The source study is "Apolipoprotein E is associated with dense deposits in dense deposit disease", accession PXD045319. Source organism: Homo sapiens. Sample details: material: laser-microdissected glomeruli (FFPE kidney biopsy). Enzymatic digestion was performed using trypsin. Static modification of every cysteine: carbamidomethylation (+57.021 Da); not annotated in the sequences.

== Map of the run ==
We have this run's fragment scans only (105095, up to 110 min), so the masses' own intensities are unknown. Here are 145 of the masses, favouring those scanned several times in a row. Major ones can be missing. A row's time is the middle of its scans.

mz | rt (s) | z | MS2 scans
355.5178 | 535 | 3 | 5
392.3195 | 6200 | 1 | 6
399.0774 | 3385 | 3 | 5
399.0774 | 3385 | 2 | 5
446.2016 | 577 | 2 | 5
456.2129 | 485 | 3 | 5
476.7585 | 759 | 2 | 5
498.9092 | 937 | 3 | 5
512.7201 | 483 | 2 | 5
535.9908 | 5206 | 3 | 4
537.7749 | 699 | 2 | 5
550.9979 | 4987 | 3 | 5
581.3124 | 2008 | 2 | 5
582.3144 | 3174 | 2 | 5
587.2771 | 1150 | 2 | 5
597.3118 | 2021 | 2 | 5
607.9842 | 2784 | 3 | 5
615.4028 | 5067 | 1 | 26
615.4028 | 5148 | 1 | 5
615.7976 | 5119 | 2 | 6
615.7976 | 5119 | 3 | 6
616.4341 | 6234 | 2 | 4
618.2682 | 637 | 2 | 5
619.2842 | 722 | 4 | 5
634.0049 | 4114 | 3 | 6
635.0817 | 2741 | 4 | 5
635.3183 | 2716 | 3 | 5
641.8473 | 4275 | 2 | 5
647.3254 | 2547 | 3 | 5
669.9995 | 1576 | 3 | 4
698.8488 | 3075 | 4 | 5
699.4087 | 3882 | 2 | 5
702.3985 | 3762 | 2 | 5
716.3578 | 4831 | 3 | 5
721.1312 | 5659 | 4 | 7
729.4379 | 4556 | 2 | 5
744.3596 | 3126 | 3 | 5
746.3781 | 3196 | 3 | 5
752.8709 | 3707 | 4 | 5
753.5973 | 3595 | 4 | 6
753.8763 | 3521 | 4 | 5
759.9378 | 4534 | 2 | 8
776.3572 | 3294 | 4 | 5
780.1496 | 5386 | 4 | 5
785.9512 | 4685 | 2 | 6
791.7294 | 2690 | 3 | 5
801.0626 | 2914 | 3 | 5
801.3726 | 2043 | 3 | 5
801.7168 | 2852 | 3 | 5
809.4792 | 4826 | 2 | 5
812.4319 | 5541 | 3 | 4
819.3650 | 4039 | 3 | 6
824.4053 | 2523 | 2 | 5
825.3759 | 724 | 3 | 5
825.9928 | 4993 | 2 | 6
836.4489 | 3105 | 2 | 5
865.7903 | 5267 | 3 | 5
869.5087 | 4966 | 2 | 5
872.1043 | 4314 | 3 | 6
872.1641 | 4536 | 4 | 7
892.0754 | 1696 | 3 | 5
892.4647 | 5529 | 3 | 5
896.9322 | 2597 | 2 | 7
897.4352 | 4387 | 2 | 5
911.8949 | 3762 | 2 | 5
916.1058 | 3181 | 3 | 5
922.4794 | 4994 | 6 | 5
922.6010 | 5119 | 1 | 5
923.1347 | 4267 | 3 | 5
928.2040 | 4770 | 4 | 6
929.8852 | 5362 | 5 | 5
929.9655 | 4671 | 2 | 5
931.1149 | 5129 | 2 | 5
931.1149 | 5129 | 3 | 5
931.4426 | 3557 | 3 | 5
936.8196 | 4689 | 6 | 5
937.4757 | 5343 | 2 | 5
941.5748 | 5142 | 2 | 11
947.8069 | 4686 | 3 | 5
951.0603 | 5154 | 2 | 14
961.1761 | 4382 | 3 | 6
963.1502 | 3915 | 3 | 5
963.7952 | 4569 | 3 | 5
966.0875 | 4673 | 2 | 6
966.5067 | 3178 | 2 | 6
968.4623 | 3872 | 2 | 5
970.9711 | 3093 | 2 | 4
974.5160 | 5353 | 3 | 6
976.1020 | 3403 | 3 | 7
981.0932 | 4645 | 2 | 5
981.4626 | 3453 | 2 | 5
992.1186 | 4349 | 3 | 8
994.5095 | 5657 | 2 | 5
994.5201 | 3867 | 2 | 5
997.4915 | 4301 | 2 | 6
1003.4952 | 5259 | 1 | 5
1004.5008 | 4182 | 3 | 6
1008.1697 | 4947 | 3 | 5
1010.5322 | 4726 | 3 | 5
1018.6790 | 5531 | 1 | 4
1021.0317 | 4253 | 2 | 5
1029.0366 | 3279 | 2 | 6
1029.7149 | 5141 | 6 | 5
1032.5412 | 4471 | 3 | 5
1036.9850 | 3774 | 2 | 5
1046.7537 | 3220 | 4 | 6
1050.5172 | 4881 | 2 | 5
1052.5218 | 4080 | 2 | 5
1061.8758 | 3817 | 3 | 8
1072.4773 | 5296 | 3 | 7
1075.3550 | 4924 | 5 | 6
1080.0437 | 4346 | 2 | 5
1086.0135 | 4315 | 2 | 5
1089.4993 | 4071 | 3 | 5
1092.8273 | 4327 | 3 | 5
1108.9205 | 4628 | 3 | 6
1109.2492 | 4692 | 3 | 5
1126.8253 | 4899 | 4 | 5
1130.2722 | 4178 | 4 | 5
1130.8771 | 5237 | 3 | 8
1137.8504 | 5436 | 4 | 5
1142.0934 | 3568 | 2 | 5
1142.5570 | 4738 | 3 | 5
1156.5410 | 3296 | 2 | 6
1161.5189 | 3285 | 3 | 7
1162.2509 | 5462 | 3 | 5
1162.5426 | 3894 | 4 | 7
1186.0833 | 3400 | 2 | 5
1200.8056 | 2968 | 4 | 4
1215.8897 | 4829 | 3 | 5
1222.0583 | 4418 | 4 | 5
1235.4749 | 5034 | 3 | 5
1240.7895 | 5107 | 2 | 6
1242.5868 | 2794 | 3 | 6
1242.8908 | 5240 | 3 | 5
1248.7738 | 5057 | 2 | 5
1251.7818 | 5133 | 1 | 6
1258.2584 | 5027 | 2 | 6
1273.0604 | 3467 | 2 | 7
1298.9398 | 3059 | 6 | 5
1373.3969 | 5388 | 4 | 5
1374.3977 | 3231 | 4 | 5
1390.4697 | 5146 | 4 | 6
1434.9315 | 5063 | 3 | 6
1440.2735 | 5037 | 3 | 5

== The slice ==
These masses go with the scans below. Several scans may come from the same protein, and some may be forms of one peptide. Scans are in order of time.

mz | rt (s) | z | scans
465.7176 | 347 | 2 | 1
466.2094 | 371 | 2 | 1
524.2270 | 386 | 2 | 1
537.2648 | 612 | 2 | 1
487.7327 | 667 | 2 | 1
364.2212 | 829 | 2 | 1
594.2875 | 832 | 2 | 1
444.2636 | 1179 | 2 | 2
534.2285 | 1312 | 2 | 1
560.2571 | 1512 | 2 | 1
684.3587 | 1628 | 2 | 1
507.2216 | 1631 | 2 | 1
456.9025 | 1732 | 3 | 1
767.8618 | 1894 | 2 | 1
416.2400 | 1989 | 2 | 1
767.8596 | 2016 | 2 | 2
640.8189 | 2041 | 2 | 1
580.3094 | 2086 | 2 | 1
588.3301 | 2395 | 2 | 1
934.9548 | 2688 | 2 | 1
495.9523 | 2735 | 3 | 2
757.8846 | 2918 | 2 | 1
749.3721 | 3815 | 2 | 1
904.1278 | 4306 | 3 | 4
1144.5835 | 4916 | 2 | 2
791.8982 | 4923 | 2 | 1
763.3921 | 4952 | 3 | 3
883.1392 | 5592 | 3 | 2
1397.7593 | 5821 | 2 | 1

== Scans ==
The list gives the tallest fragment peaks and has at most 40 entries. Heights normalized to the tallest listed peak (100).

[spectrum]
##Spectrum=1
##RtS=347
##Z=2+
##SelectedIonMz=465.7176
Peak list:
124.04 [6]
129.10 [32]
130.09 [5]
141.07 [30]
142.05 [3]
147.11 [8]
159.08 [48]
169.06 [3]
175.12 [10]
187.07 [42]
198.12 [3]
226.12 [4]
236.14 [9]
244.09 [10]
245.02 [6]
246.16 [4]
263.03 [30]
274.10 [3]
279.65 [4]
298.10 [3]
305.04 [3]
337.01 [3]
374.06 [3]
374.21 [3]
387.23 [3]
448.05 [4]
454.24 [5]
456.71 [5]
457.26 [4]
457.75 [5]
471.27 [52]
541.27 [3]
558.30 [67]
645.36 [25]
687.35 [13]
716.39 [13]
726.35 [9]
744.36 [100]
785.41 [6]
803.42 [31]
Shortlist:
1. GEGESPQAR (confidence 99%)
From: Vinculin (VCL, P18206)
Fragment assignments:
744.36: y7
558.30: y5
471.27: y4
159.08: a2
187.07: b2
687.35: y6
175.12: y1
244.09: b3
726.35: y7-H2O
236.14: y4 2+
456.71: prec-H2O 2+
454.24: y4-NH3
246.16: y2
279.65: y5 2+
226.12: int(PQ)
274.10: int(GES)
541.27: y5-NH3
374.21: y3
198.12: int(PQ-CO)
169.06: b2-H2O
Probable second peptide in the scan: KSAPSTGGVK/2 at m/z 466.26, with y1 147.11, y7 645.36, y8 716.39, b9 785.41, y9 803.42

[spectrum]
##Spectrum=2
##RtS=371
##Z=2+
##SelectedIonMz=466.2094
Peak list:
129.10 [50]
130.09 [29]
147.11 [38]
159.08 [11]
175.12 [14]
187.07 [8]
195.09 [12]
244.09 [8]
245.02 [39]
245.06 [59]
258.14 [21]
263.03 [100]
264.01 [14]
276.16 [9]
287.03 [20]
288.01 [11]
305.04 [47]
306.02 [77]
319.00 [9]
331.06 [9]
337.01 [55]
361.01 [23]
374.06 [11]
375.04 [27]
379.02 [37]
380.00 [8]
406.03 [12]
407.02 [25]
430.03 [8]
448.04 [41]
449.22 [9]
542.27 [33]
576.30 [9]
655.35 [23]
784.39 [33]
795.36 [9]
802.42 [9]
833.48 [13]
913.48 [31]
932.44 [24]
Shortlist: unidentified

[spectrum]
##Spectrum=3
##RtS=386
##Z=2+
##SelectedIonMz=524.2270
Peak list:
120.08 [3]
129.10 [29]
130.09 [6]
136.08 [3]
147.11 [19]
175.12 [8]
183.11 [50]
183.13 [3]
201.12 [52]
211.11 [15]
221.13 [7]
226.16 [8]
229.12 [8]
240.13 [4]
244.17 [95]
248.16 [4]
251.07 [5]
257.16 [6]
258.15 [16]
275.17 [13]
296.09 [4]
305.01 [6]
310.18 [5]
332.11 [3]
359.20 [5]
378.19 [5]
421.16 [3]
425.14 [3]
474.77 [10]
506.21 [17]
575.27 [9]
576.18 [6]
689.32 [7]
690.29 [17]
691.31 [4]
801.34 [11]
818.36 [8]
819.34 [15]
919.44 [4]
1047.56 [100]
Shortlist:
1. EVEN[+0.9840]SEDPK (confidence 98%)
From: Vinculin (VCL, P18206)
Fragment assignments:
244.17: y2
201.12: a2
129.10: y1-H2O
147.11: y1
690.29: y6
819.34: y7
211.11: b2-H2O
575.27: y5
226.16: y2-H2O
229.12: b2
130.09: y1-NH3
359.20: y3
332.11: int(EN[+0.9840]S)

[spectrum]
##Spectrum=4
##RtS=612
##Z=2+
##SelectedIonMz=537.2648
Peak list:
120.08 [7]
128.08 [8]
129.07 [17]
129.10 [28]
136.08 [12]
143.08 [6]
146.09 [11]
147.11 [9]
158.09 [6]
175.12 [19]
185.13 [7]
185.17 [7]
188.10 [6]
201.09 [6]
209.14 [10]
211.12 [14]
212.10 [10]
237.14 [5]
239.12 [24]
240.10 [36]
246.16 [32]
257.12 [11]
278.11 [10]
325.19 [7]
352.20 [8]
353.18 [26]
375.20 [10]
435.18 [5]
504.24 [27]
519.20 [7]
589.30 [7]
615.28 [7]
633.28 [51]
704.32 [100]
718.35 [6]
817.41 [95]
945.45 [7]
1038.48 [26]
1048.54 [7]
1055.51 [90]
Shortlist:
1. QQLAEEEAR (confidence 99%)
From: Inverted formin-2 (INF2, Q27J81)
Fragment assignments:
704.32: y6
817.41: y7
633.28: y5
240.10: b2-NH3
246.16: y2
504.24: y4
353.18: b3-NH3
239.12: b2-H2O
175.12: y1
257.12: b2
375.20: y3
352.20: b3-H2O
185.13: int(LA)
945.45: y8
615.28: y5-H2O
201.09: int(AE)
158.09: y1-NH3

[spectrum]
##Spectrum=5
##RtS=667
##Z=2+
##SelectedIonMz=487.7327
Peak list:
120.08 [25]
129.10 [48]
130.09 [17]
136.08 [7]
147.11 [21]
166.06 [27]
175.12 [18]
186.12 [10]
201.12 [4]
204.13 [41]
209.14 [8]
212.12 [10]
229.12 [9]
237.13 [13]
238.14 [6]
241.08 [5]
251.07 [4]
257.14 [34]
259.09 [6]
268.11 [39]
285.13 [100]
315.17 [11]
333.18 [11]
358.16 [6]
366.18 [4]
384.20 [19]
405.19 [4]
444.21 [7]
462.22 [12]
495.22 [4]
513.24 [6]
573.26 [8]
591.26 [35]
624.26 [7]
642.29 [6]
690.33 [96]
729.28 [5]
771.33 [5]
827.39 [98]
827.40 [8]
Shortlist:
1. FHVEEEGK (confidence 99%)
From: Phosphoglycerate kinase 1 (PGK1, P00558) (or a close relative)
Fragment assignments:
285.13: b2
827.39: y7
690.33: y6
129.10: y1-H2O
204.13: y2
591.26: y5
257.14: a2
120.08: F immonium
147.11: y1
384.20: b3
130.09: y1-NH3
237.13: int(HV)
462.22: y4
333.18: y3
315.17: y3-H2O
186.12: y2-H2O
229.12: int(VE)
573.26: y5-H2O
209.14: int(HV-CO)
444.21: y4-H2O
358.16: int(VEE)
259.09: int(EE)
513.24: b4
642.29: b5
771.33: b6
241.08: int(EE-H2O)
495.22: int(HVEE)
405.19: y7-H2O 2+
366.18: int(HVE)
201.12: int(VE-CO)

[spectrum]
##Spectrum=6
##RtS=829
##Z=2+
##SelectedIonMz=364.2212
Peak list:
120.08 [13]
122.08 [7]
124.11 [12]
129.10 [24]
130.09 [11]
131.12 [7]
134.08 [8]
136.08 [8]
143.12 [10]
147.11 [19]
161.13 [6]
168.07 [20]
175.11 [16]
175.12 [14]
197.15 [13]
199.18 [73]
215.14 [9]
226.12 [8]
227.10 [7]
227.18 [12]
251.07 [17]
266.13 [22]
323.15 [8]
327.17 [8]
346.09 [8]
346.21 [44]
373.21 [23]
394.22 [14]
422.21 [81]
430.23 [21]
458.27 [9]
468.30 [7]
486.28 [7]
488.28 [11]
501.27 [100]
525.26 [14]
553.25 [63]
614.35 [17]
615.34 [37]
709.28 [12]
Shortlist:
1. LIAGPEK (confidence 99%)
From: Nicotinate phosphoribosyltransferase (NAPRT, Q6XQN6)
Fragment assignments:
501.27: y5
199.18: a2
129.10: y1-H2O
373.21: y3
430.23: y4
147.11: y1
614.35: y6
227.18: b2
130.09: y1-NH3
226.12: int(AGP)

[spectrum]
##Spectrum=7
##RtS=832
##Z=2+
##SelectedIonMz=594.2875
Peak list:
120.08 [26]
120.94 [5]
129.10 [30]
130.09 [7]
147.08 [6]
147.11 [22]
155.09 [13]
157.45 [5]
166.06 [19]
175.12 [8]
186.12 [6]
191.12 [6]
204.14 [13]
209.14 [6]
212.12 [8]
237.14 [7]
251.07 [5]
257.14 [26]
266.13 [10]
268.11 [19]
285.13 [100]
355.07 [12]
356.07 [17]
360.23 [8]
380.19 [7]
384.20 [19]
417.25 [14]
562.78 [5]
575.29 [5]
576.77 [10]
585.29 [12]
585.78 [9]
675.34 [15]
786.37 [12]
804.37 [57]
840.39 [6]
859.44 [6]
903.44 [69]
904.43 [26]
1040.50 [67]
Compared with scan 5, this peptide measures about 213.11 Da heavier. Recurring here: scan 5's b2, b3, y1 and y2. Moved by the same mass: that scan's y4 to 675.34 (y6 here), y5 to 804.37 (y7 here), y6 to 903.44 (y8 here), y7 to 1040.50 (y9 here).
Shortlist:
1. FHVEEEGK[+27.9949]GK (confidence 90%)
From: Phosphoglycerate kinase 1 (PGK1, P00558)
Fragment assignments:
285.13: b2
903.44: y8
1040.50: y9
804.37: y7
129.10: y1-H2O
257.14: a2
120.08: F immonium
147.11: y1
384.20: b3
675.34: y6
417.25: y4
204.14: y2
585.29: prec-H2O 2+
786.37: y7-H2O
585.78: prec-NH3 2+
360.23: y3
237.14: int(HV)
130.09: y1-NH3
186.12: y2-H2O
209.14: int(HV-CO)

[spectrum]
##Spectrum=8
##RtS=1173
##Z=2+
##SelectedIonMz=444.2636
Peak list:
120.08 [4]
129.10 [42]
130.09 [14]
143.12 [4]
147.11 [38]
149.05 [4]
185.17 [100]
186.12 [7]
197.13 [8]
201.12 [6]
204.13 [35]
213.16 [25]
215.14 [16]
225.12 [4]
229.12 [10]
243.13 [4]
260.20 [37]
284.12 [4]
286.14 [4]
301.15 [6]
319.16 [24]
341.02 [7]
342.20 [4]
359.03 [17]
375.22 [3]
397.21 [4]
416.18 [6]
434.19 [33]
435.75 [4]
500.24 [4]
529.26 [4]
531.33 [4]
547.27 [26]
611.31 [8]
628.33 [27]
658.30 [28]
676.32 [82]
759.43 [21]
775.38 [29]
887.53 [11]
Shortlist:
1. KGDIVDIK (confidence 99%)
From: Large ribosomal subunit protein eL21 (RPL21, P46778)
Fragment assignments:
129.10: y1-H2O
147.11: y1
260.20: y2
628.33: b6
759.43: y7
130.09: y1-NH3
887.53: prec
611.31: b6-NH3
186.12: b2
301.15: b3
435.75: prec-NH3 2+
286.14: int(GDI)
284.12: b3-NH3
397.21: b4-NH3
375.22: y3

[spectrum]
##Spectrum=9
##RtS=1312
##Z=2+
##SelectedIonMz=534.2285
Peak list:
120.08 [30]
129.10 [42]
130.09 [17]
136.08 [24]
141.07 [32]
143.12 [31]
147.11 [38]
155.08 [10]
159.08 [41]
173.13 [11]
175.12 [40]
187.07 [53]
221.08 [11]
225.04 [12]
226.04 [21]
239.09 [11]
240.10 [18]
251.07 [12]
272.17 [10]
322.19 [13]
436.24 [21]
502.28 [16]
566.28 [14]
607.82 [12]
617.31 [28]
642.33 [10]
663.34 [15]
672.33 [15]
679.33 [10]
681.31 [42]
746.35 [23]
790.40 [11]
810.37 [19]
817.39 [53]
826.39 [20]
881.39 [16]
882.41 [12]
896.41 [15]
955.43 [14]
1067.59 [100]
Shortlist:
1. GEAEDMLM[+15.9949]R (confidence 50%)
2. GEAEDM[+15.9949]LMR (confidence 50%)
The site of the modification is ambiguous.
From: 1-phosphatidylinositol 4,5-bisphosphate phosphodiesterase gamma-2 (PLCG2, P16885)
Fragment assignments (top candidate):
187.07: b2
817.39: y7-CH4SO
681.31: y5
159.08: a2
175.12: y1
746.35: y6-CH4SO
240.10: b3-H2O
881.39: y7
502.28: y4-CH4SO
566.28: y4

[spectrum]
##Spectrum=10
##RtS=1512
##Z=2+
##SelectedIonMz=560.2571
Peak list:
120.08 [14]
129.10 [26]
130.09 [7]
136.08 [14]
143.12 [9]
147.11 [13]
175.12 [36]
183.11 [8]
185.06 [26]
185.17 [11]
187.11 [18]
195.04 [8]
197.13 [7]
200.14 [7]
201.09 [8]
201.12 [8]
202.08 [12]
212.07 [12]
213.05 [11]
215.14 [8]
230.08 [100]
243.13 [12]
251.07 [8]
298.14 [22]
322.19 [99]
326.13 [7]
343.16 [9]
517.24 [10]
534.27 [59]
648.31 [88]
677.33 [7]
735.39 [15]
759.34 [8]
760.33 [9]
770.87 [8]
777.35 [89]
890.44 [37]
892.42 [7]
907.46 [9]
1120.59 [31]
Shortlist:
1. DNLENPDFR (confidence 99%)
From: 1-phosphatidylinositol 4,5-bisphosphate phosphodiesterase gamma-2 (PLCG2, P16885)
Fragment assignments:
230.08: b2
322.19: y2
777.35: y6
648.31: y5
534.27: y4
890.44: y7
175.12: y1
120.08: F immonium
212.07: b2-H2O
202.08: a2
243.13: int(LE)
213.05: b2-NH3
517.24: y4-NH3
343.16: b3
760.33: y6-NH3
759.34: y6-H2O
215.14: int(LE-CO)
326.13: b3-NH3

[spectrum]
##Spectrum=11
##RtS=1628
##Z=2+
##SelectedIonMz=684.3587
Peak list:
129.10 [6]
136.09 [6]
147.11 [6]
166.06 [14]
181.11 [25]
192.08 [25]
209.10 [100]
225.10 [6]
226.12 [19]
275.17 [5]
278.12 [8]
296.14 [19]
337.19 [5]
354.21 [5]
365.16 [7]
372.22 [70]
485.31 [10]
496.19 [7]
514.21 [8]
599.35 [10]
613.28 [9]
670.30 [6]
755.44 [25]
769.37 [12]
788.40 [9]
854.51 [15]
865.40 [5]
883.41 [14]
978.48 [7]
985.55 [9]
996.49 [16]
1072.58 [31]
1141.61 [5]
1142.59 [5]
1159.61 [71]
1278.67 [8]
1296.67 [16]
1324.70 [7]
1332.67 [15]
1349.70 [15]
Shortlist:
1. AHSSMVGVNLPQK (confidence 99%)
From: Phosphoglycerate kinase 1 (PGK1, P00558)
Fragment assignments:
209.10: b2
1159.61: y11
372.22: y3
1072.58: y10
181.11: a2
755.44: y7
296.14: b3
226.12: int(PQ)
1296.67: y12
996.49: b10
854.51: y8
883.41: b9
769.37: b8
485.31: y4
599.35: y5
613.28: b6
985.55: y9
514.21: b5
1278.67: y12-H2O
278.12: b3-H2O
978.48: b10-H2O
365.16: b4-H2O
496.19: b5-H2O
147.11: y1
225.10: int(HS)
670.30: b7
129.10: y1-H2O
354.21: y3-H2O
1141.61: y11-H2O
865.40: b9-H2O
1142.59: y11-NH3
275.17: y2

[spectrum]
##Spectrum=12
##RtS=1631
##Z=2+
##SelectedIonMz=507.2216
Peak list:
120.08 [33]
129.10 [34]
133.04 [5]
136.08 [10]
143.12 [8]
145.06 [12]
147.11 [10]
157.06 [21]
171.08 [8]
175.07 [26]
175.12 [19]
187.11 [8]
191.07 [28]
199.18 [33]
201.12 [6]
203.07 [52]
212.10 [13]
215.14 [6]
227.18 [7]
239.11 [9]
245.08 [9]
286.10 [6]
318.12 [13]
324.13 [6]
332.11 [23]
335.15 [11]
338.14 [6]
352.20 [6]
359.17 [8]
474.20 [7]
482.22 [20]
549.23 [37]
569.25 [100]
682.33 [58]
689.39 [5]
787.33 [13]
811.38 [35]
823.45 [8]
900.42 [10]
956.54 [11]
Shortlist:
1. SDELSFCR (confidence 99%)
From: 1-phosphatidylinositol 4,5-bisphosphate phosphodiesterase gamma-2 (PLCG2, P16885)
Fragment assignments:
569.25: y4
682.33: y5
203.07: b2
811.38: y6
120.08: F immonium
175.07: a2
332.11: b3
482.22: y3
175.12: y1
318.12: y2-NH3
335.15: y2
245.08: int(DE)
201.12: int(LS)
133.04: C(cam) immonium

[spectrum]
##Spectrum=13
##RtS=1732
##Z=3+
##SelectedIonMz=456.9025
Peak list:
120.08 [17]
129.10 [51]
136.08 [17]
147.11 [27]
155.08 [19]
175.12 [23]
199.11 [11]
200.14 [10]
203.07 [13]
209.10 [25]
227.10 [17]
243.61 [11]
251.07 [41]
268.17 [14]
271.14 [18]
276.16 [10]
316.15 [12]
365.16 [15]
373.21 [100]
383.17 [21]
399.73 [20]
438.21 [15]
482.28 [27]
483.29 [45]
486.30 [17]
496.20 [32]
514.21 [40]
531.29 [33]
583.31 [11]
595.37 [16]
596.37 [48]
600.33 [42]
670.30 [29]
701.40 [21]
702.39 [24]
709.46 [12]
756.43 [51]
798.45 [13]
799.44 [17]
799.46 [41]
Relative to scan 11, this peptide measures about 0.98 Da heavier. Shared peaks include that scan's b2, b5, b7 and y1. Shifted by that mass: scan 11's y2 to 276.16, y3 to 373.21, y4 to 486.30, y5 to 600.33, y7 to 756.43.
Shortlist:
1. AHSSMVGVNLPQ[+0.9840]K (confidence 99%)
From: Phosphoglycerate kinase 1 (PGK1, P00558)
Fragment assignments:
373.21: y3
756.43: y7
129.10: y1-H2O
600.33: y5
514.21: b5
496.20: b5-H2O
670.30: b7
147.11: y1
209.10: b2
383.17: b4
271.14: int(GVN)
227.10: int(PQ[+0.9840])
486.30: y4
365.16: b4-H2O
583.31: y5-NH3
199.11: int(PQ[+0.9840]-CO)
276.16: y2

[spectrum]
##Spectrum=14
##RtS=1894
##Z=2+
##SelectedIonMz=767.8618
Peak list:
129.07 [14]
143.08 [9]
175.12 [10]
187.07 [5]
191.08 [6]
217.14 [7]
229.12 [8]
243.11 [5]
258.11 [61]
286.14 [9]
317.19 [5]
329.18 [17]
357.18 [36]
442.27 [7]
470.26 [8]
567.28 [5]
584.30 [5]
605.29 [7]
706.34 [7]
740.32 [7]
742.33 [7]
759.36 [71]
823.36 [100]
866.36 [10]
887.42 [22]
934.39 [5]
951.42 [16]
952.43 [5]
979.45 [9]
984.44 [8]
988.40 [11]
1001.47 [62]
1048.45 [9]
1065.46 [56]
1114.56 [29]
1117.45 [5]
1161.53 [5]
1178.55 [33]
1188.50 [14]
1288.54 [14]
Shortlist:
1. AGEVINQPMMM[+15.9949]AAR (confidence 35%)
2. AGEVINQPMM[+15.9949]MAAR (confidence 35%)
3. AGEVINQPM[+15.9949]MMAAR (confidence 25%)
The site of the modification is ambiguous.
From: Vinculin (VCL, P18206)
Fragment assignments (top candidate):
823.36: y7
759.36: y7-CH4SO
1001.47: y9-CH4SO
258.11: b3
1065.46: y9
357.18: b4
1178.55: y10
1114.56: y10-CH4SO
887.42: y8-CH4SO
329.18: a4
951.42: y8
129.07: b2
175.12: y1
1048.45: y9-NH3
143.08: int(AA)
286.14: int(GEV)
229.12: int(EV)
470.26: b5
442.27: a5
317.19: y3
187.07: int(GE)
243.11: int(NQ)
567.28: b6-NH3
934.39: y8-NH3
1161.53: y10-NH3
584.30: b6

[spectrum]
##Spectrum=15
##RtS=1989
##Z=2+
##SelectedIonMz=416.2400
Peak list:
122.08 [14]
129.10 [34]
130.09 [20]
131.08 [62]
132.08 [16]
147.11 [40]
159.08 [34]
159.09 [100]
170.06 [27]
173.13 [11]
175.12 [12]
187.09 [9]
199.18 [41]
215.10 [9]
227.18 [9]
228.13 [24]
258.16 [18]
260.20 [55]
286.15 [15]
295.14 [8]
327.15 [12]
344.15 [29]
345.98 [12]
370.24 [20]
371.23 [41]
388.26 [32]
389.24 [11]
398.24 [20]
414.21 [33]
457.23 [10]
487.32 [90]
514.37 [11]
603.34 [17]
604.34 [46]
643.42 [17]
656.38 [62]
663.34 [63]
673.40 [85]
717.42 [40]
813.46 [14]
Shortlist:
1. GTWVQLK (confidence 90%)
From: Large ribosomal subunit protein eL21 (RPL21, P46778)
Fragment assignments:
159.09: W immonium
487.32: y4
673.40: y5
656.38: y5-NH3
131.08: a2
260.20: y2
371.23: y3-NH3
147.11: y1
159.08: b2
129.10: y1-H2O
414.21: int(WVQ)
388.26: y3
228.13: int(VQ)
130.09: y1-NH3
370.24: y3-H2O
258.16: int(WV-CO)
286.15: int(WV)
327.15: b3-H2O

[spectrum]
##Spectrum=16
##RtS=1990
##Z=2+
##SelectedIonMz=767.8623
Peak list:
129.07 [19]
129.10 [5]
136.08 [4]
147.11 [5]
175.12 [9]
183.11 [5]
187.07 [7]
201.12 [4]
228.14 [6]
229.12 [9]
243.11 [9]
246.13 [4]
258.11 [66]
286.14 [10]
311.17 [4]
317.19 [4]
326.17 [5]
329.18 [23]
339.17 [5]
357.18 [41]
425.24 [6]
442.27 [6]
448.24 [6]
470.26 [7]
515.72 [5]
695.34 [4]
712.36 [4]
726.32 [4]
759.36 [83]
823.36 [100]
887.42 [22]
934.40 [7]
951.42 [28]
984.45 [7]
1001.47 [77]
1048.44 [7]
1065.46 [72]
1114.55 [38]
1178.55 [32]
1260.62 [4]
Shortlist:
1. AGEVINQPMM[+15.9949]MAAR (confidence 50%)
2. AGEVINQPM[+15.9949]MMAAR (confidence 40%)
3. AGEVINQPMMM[+15.9949]AAR (confidence 5%)
The site of the modification is ambiguous.
From: Vinculin (VCL, P18206)
Fragment assignments (top candidate):
823.36: y7
759.36: y7-CH4SO
1001.47: y9-CH4SO
1065.46: y9
258.11: b3
357.18: b4
1114.55: y10-CH4SO
1178.55: y10
951.42: y8
329.18: a4
887.42: y8-CH4SO
129.07: b2
286.14: int(GEV)
175.12: y1
243.11: int(NQ)
229.12: int(EV)
934.40: y8-NH3
187.07: int(GE)
470.26: b5
1048.44: y9-NH3
442.27: a5
448.24: y4
228.14: int(IN)
339.17: b4-H2O
695.34: b7-NH3
726.32: y6
712.36: b7
317.19: y3
201.12: int(EV-CO)

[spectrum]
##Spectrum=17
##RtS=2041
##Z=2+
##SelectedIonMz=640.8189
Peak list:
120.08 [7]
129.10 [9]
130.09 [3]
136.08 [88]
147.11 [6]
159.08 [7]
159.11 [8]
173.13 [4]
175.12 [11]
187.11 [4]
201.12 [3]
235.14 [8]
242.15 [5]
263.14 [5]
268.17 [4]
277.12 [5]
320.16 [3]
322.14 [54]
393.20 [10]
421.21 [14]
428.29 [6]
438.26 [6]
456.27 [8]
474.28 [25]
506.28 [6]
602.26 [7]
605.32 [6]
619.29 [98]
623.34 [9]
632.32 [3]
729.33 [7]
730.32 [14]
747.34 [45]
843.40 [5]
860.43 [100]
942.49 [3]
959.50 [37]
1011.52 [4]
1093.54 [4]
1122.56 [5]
Shortlist:
1. TGYVLQPESMR (confidence 99%)
From: 1-phosphatidylinositol 4,5-bisphosphate phosphodiesterase gamma-2 (PLCG2, P16885)
Fragment assignments:
860.43: y7
619.29: y5
136.08: Y immonium
322.14: b3
747.34: y6
959.50: y8
421.21: b4
730.32: y6-NH3
175.12: y1
235.14: int(YV-CO)
729.33: y6-H2O
159.08: b2
602.26: y5-NH3
242.15: int(LQ)
263.14: int(YV)
843.40: y7-NH3
1122.56: y9
320.16: int(GYV)

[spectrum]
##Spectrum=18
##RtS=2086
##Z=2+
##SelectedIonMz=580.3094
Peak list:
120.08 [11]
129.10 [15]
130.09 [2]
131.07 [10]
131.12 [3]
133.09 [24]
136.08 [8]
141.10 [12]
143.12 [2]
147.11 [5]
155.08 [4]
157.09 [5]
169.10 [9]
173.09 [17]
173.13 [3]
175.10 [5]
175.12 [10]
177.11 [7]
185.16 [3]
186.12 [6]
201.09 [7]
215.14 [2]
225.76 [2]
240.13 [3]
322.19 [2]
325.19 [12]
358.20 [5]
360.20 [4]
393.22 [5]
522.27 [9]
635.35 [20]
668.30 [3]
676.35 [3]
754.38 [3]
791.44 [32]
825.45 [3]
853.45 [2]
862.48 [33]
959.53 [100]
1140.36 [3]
Shortlist:
1. AEPAK[+27.9949]IEAFR (confidence 90%)
From: Phosphoglycerate kinase 1 (PGK1, P00558)
Fragment assignments:
959.53: y8
862.48: y7
791.44: y6
635.35: y5
173.09: a2
141.10: int(PA-CO)
325.19: int(PAK[+27.9949])
120.08: F immonium
175.12: y1
522.27: y4
169.10: int(PA)
201.09: b2
393.22: y3
322.19: y2

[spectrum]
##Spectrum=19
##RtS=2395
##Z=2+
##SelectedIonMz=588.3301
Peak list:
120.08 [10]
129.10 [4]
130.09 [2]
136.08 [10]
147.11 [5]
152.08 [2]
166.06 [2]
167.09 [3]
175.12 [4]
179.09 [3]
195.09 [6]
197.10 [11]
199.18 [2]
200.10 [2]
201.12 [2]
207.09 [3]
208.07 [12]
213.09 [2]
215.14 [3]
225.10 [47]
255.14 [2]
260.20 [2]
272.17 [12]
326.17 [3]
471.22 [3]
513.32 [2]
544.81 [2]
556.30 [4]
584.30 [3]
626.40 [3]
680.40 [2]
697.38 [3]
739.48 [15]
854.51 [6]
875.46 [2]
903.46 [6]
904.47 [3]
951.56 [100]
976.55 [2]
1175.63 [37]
Shortlist:
1. SHPDLLQLPR (confidence 99%)
From: Inverted formin-2 (INF2, Q27J81)
Fragment assignments:
951.56: y8
225.10: b2
739.48: y6
272.17: y2
197.10: a2
854.51: y7
175.12: y1
326.17: int(PDL)
626.40: y5
207.09: b2-H2O
213.09: int(PD)
255.14: y2-NH3
680.40: int(PDLLQL)
544.81: y9 2+
513.32: y4

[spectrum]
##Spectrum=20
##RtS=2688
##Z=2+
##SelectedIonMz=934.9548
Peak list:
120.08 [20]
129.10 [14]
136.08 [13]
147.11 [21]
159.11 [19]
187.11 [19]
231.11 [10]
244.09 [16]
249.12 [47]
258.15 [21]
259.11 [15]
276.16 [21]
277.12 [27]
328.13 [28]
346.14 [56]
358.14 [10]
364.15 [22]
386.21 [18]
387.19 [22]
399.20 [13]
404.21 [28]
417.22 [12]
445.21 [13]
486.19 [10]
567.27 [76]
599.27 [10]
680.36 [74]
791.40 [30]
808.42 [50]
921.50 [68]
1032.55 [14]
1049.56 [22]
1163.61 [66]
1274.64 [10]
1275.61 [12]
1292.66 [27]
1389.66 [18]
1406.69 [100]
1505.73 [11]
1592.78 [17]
Shortlist:
1. EFSVNENQLQLYQEK (confidence 99%)
From: 1-phosphatidylinositol 4,5-bisphosphate phosphodiesterase gamma-2 (PLCG2, P16885)
Fragment assignments:
1406.69: y11
567.27: y4
680.36: y5
921.50: y7
1163.61: y9
346.14: b3-H2O
808.42: y6
249.12: a2
791.40: y6-NH3
404.21: y3
277.12: b2
1292.66: y10
1049.56: y8
387.19: y3-NH3
364.15: b3
258.15: y2-H2O
147.11: y1
276.16: y2
120.08: F immonium
187.11: int(SV)
159.11: int(SV-CO)
1389.66: y11-NH3
386.21: y3-H2O
1592.78: y13
244.09: int(NE)
259.11: b2-H2O
1032.55: y8-NH3
129.10: y1-H2O
445.21: b4-H2O
136.08: Y immonium
1275.61: y10-NH3
1274.64: y10-H2O

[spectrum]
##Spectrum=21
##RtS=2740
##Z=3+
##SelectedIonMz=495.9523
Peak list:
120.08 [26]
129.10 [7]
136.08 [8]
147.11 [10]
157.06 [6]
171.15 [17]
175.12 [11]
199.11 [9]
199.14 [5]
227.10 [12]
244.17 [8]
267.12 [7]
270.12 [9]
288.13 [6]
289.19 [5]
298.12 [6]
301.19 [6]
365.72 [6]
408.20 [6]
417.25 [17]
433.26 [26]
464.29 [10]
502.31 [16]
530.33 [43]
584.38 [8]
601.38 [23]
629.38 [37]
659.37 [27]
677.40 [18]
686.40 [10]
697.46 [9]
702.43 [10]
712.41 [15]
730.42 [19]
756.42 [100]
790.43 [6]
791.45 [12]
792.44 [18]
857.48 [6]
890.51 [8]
Shortlist:
1. LRYPVTPELLER (confidence 99%)
From: 1-phosphatidylinositol 4,5-bisphosphate phosphodiesterase gamma-2 (PLCG2, P16885)
Fragment assignments:
756.42: y6
530.33: y4
629.38: b5
659.37: y5
433.26: b3
601.38: a5
730.42: b6
417.25: y3
712.41: b6-H2O
227.10: int(PE)
175.12: y1
702.43: a6
199.11: int(TP)
136.08: Y immonium
365.72: b6 2+
857.48: y7

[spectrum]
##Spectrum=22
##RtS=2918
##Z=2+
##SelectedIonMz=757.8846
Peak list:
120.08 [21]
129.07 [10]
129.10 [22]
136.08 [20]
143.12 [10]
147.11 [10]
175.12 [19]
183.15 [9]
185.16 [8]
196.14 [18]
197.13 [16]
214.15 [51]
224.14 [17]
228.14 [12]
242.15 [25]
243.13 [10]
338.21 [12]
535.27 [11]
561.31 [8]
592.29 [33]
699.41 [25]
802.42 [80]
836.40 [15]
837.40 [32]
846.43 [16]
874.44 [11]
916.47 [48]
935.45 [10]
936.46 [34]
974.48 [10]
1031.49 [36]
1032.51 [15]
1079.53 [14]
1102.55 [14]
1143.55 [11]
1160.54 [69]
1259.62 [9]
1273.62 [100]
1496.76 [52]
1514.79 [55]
Shortlist:
1. QIIEDNPLGSLCR (confidence 99%)
From: 1-phosphatidylinositol 4,5-bisphosphate phosphodiesterase gamma-2 (PLCG2, P16885)
Fragment assignments:
1273.62: y11
802.42: y7
1160.54: y10
214.15: a2
916.47: y8
1031.49: y9
592.29: y5
242.15: b2
175.12: y1
224.14: b2-H2O
338.21: b3-NH3
535.27: y4
243.13: int(IE)

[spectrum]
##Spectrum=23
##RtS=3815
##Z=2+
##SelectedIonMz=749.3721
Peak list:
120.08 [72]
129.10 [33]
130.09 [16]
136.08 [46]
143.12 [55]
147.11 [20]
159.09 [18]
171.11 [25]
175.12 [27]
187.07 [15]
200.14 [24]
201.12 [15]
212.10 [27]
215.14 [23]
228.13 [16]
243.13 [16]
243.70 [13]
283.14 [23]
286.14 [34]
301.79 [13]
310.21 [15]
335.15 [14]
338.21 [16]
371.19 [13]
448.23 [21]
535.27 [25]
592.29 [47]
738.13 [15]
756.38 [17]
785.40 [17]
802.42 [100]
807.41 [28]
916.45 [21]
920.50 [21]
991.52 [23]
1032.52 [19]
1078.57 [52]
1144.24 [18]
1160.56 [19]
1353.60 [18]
Relative to scan 22, this peptide measures about 17.02 Da lighter. The peaks in common include scan 22's y1, y4, y5, y7 and y8.
Shortlist:
1. [-17.0265]-QIIEDNPLGSLCR (confidence 99%)
From: 1-phosphatidylinositol 4,5-bisphosphate phosphodiesterase gamma-2 (PLCG2, P16885)
Fragment assignments:
802.42: y7
592.29: y5
175.12: y1
535.27: y4
916.45: y8
448.23: y3
1032.52: b10-H2O
785.40: y7-NH3
338.21: b3
310.21: a3
335.15: y2
Probable second peptide in the scan: VADALTNAVAHVDDMPNALSALSDLHAHK/4 at m/z 749.88, with y1 147.11, b2 171.11, b3 286.14, y7 807.41, y8 920.50, y9 991.52, y10 1078.57

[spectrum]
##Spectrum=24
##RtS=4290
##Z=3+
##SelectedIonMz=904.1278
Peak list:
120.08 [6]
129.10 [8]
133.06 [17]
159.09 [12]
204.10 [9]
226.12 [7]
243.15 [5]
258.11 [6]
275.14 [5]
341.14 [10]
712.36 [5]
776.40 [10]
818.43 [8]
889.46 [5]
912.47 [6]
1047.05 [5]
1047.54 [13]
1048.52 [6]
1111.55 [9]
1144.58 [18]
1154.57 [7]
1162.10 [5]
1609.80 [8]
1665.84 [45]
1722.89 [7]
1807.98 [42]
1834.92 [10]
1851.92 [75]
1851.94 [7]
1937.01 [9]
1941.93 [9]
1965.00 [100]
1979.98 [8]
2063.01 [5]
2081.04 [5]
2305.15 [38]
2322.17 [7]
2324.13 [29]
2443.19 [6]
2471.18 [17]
Shortlist:
1. IEQAQRWIDNPTVDDRGVGQ[+0.9840]AAIR at M+1 (confidence 30%)
From: Vinculin (VCL, P18206), if the peptide is right
Fragment assignments:
1047.54: b18 2+
159.09: W immonium
776.40: b13 2+
2322.17: y21-NH3
912.47: b7

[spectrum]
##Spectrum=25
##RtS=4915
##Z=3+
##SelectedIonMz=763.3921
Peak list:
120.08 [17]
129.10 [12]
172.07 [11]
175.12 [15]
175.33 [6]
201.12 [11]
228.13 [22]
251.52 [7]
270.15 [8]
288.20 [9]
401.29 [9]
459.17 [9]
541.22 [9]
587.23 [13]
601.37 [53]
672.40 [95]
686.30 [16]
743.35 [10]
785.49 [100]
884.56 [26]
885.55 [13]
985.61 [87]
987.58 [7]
Shortlist:
1. VQDDEVGDGTTSVTVLAAELLR (confidence 99%)
From: T-complex protein 1 subunit beta (CCT2, P78371)
Fragment assignments:
785.49: y7
672.40: y6
985.61: y9
601.37: y5
884.56: y8
228.13: b2
686.30: b6
175.12: y1
587.23: b5
201.12: int(VT)
459.17: int(DDEV)
401.29: y3
288.20: y2

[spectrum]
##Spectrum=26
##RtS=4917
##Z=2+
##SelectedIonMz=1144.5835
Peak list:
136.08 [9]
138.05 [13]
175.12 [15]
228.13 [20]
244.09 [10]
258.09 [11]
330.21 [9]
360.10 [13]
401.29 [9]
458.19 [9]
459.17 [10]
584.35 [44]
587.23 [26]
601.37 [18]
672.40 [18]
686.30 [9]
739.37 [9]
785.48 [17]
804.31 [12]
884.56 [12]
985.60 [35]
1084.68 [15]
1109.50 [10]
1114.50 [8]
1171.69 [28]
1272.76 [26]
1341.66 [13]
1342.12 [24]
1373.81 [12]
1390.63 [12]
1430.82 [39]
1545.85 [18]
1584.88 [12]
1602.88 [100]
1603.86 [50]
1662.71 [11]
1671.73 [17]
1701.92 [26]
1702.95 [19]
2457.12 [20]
The same neutral mass as scan 25, at another charge and at about the same time. The peaks in common include scan 25's b6, y1, y3, y5, y6, y7, y8 and y9.
Shortlist:
1. VQDDEVGDGTTSVTVLAAELLR (confidence 99%)
From: T-complex protein 1 subunit beta (CCT2, P78371)
Fragment assignments:
1602.88: y16
584.35: y5-NH3
1430.82: y14
985.60: y9
1171.69: y11
1701.92: y17
587.23: b5
1272.76: y12
228.13: b2
672.40: y6
1545.85: y15
601.37: y5
785.48: y7
1084.68: y10
175.12: y1
360.10: int(DDE)
1584.88: y16-H2O
1373.81: y13
884.56: y8
459.17: int(DDEV)
244.09: int(QD)
458.19: b4
401.29: y3
686.30: b6

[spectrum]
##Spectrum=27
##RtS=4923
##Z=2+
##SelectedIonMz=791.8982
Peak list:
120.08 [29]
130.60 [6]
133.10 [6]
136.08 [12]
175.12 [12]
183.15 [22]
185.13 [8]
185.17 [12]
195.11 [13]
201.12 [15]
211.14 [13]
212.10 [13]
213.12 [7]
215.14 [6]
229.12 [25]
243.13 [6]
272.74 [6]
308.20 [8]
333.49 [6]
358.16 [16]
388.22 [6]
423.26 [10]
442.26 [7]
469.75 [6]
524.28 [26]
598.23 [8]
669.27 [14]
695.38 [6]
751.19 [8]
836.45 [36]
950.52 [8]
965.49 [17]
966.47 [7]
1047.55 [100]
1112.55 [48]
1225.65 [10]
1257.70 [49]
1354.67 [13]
Shortlist:
1. VEELFEWFQSIR (confidence 99%)
From: 1-phosphatidylinositol 4,5-bisphosphate phosphodiesterase gamma-2 (PLCG2, P16885)
Fragment assignments:
1112.55: y8
836.45: y6
120.08: F immonium
229.12: b2
965.49: y7
358.16: b3
201.12: a2
1354.67: y10
175.12: y1
1225.65: y9

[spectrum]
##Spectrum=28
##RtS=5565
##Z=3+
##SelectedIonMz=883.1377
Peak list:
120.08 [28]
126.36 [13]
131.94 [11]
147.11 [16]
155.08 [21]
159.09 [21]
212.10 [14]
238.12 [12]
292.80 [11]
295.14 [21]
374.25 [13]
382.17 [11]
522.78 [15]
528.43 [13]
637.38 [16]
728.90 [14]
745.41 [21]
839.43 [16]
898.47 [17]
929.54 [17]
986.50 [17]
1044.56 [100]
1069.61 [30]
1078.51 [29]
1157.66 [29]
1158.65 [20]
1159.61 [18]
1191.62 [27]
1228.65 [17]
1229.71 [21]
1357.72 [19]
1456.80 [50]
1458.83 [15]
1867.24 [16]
Shortlist:
1. GPGTSFEFALAIVEALN[+0.9840]GKEVAAQVK (confidence 80%)
2. GPGTSFEFALAIVEALNGKEVAAQ[+0.9840]VK (confidence 5%)
The site of the modification is ambiguous.
From: Parkinson disease protein 7 (PARK7, Q99497)
Fragment assignments (top candidate):
1044.56: y10
1456.80: y14
1157.66: y11
1078.51: b11
120.08: F immonium
1191.62: b12
155.08: b2
295.14: b4-H2O
1357.72: y13
1159.61: y22-NH3 2+
929.54: y9
147.11: y1
522.78: y10 2+
212.10: b3
728.90: y14 2+
382.17: b5-H2O

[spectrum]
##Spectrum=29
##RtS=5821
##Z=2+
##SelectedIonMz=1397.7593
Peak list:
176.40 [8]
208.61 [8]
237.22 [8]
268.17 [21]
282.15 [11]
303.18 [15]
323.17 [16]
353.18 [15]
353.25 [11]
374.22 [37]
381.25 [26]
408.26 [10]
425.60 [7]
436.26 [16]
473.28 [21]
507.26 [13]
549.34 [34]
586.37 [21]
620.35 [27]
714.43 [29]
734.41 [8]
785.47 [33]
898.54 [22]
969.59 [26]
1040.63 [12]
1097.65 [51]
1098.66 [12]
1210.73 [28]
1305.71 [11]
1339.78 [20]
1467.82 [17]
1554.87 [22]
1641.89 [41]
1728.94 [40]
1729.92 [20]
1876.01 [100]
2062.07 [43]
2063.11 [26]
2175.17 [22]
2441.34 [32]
Shortlist:
1. [+42.0106]-AAPAPGLISVFSSSQELGAALAQLVAQR (confidence 99%)
From: 6-phosphogluconolactonase (PGLS, O95336)
Fragment assignments:
1876.01: y18
1097.65: y11
2062.07: y20
1641.89: y16
1728.94: y17
374.22: y3
549.34: int(PAPGLI)
785.47: y7
714.43: y6
1210.73: y12
620.35: b7
2063.11: b22-H2O
969.59: y9
381.25: int(PGLI)
1554.87: y15
898.54: y8
2175.17: y21
586.37: y5
473.28: y4
268.17: int(PGL)
1339.78: y13
1467.82: y14
323.17: int(PAPG)
436.26: int(PAPGL)
303.18: y2
353.18: b4
507.26: b6
1040.63: y10
1305.71: y26 2+
282.15: b3
734.41: y14 2+

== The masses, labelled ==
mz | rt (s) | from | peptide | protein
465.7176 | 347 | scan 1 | GEGESPQAR | VCL
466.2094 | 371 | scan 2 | no label | -
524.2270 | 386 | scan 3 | EVEN[+0.9840]SEDPK | VCL
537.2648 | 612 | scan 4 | QQLAEEEAR | INF2
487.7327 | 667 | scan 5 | FHVEEEGK | PGK1 (or a close relative)
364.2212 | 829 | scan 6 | LIAGPEK | NAPRT
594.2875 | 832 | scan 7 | FHVEEEGK[+27.9949]GK | PGK1
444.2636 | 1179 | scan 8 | KGDIVDIK | RPL21
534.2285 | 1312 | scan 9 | GEAEDMLM[+15.9949]R (site uncertain) | PLCG2
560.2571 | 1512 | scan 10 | DNLENPDFR | PLCG2
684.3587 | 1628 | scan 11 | AHSSMVGVNLPQK | PGK1
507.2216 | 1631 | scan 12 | SDELSFCR | PLCG2
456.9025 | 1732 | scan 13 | AHSSMVGVNLPQ[+0.9840]K | PGK1
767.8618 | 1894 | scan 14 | AGEVINQPMMM[+15.9949]AAR (site uncertain) | VCL
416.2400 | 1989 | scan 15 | GTWVQLK | RPL21
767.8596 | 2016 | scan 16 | AGEVINQPMM[+15.9949]MAAR (site uncertain) | VCL
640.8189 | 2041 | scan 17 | TGYVLQPESMR | PLCG2
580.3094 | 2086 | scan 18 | AEPAK[+27.9949]IEAFR | PGK1
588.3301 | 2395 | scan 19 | SHPDLLQLPR | INF2
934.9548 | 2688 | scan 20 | EFSVNENQLQLYQEK | PLCG2
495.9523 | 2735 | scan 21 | LRYPVTPELLER | PLCG2
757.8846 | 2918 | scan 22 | QIIEDNPLGSLCR | PLCG2
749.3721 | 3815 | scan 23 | [-17.0265]-QIIEDNPLGSLCR | PLCG2
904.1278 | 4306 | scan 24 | IEQAQRWIDNPTVDDRGVGQ[+0.9840]AAIR at M+1 (only a guess) | VCL, if the peptide is right
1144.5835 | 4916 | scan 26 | VQDDEVGDGTTSVTVLAAELLR | CCT2
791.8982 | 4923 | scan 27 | VEELFEWFQSIR | PLCG2
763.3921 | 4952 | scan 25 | VQDDEVGDGTTSVTVLAAELLR | CCT2
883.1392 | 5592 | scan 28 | GPGTSFEFALAIVEALN[+0.9840]GKEVAAQVK (site uncertain) | PARK7
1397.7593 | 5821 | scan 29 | [+42.0106]-AAPAPGLISVFSSSQELGAALAQLVAQR | PGLS

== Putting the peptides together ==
- Scans 1, 3, 14 and 16: 3 peptides of Vinculin (VCL, P18206). These scans cover residues 562-570, 770-778 and 890-903 of its 1134 residues. Scan 24 may belong here too.
- Scans 4 and 19: 2 peptides of Inverted formin-2 (INF2, Q27J81). These scans cover residues 811-820 and 942-950 of its 1249 residues.
- Scans 5, 7, 11, 13 and 18: 4 peptides of Phosphoglycerate kinase 1 (PGK1, P00558). These scans cover residues 124-133, 142-151 and 172-184 of its 417 residues. 1 of the peptides could also come from a close relative.
- Scans 8 and 15: 2 peptides of Large ribosomal subunit protein eL21 (RPL21, P46778). These scans cover residues 36-43 and 123-129 of its 160 residues.
- Scans 9, 10, 12, 17, 20, 21, 22, 23 and 27: 8 peptides of 1-phosphatidylinositol 4,5-bisphosphate phosphodiesterase gamma-2 (PLCG2, P16885). These scans cover residues 654-662, 731-742, 785-792, 838-850, 893-904, 945-953, 1034-1044 and 1234-1248 of its 1265 residues.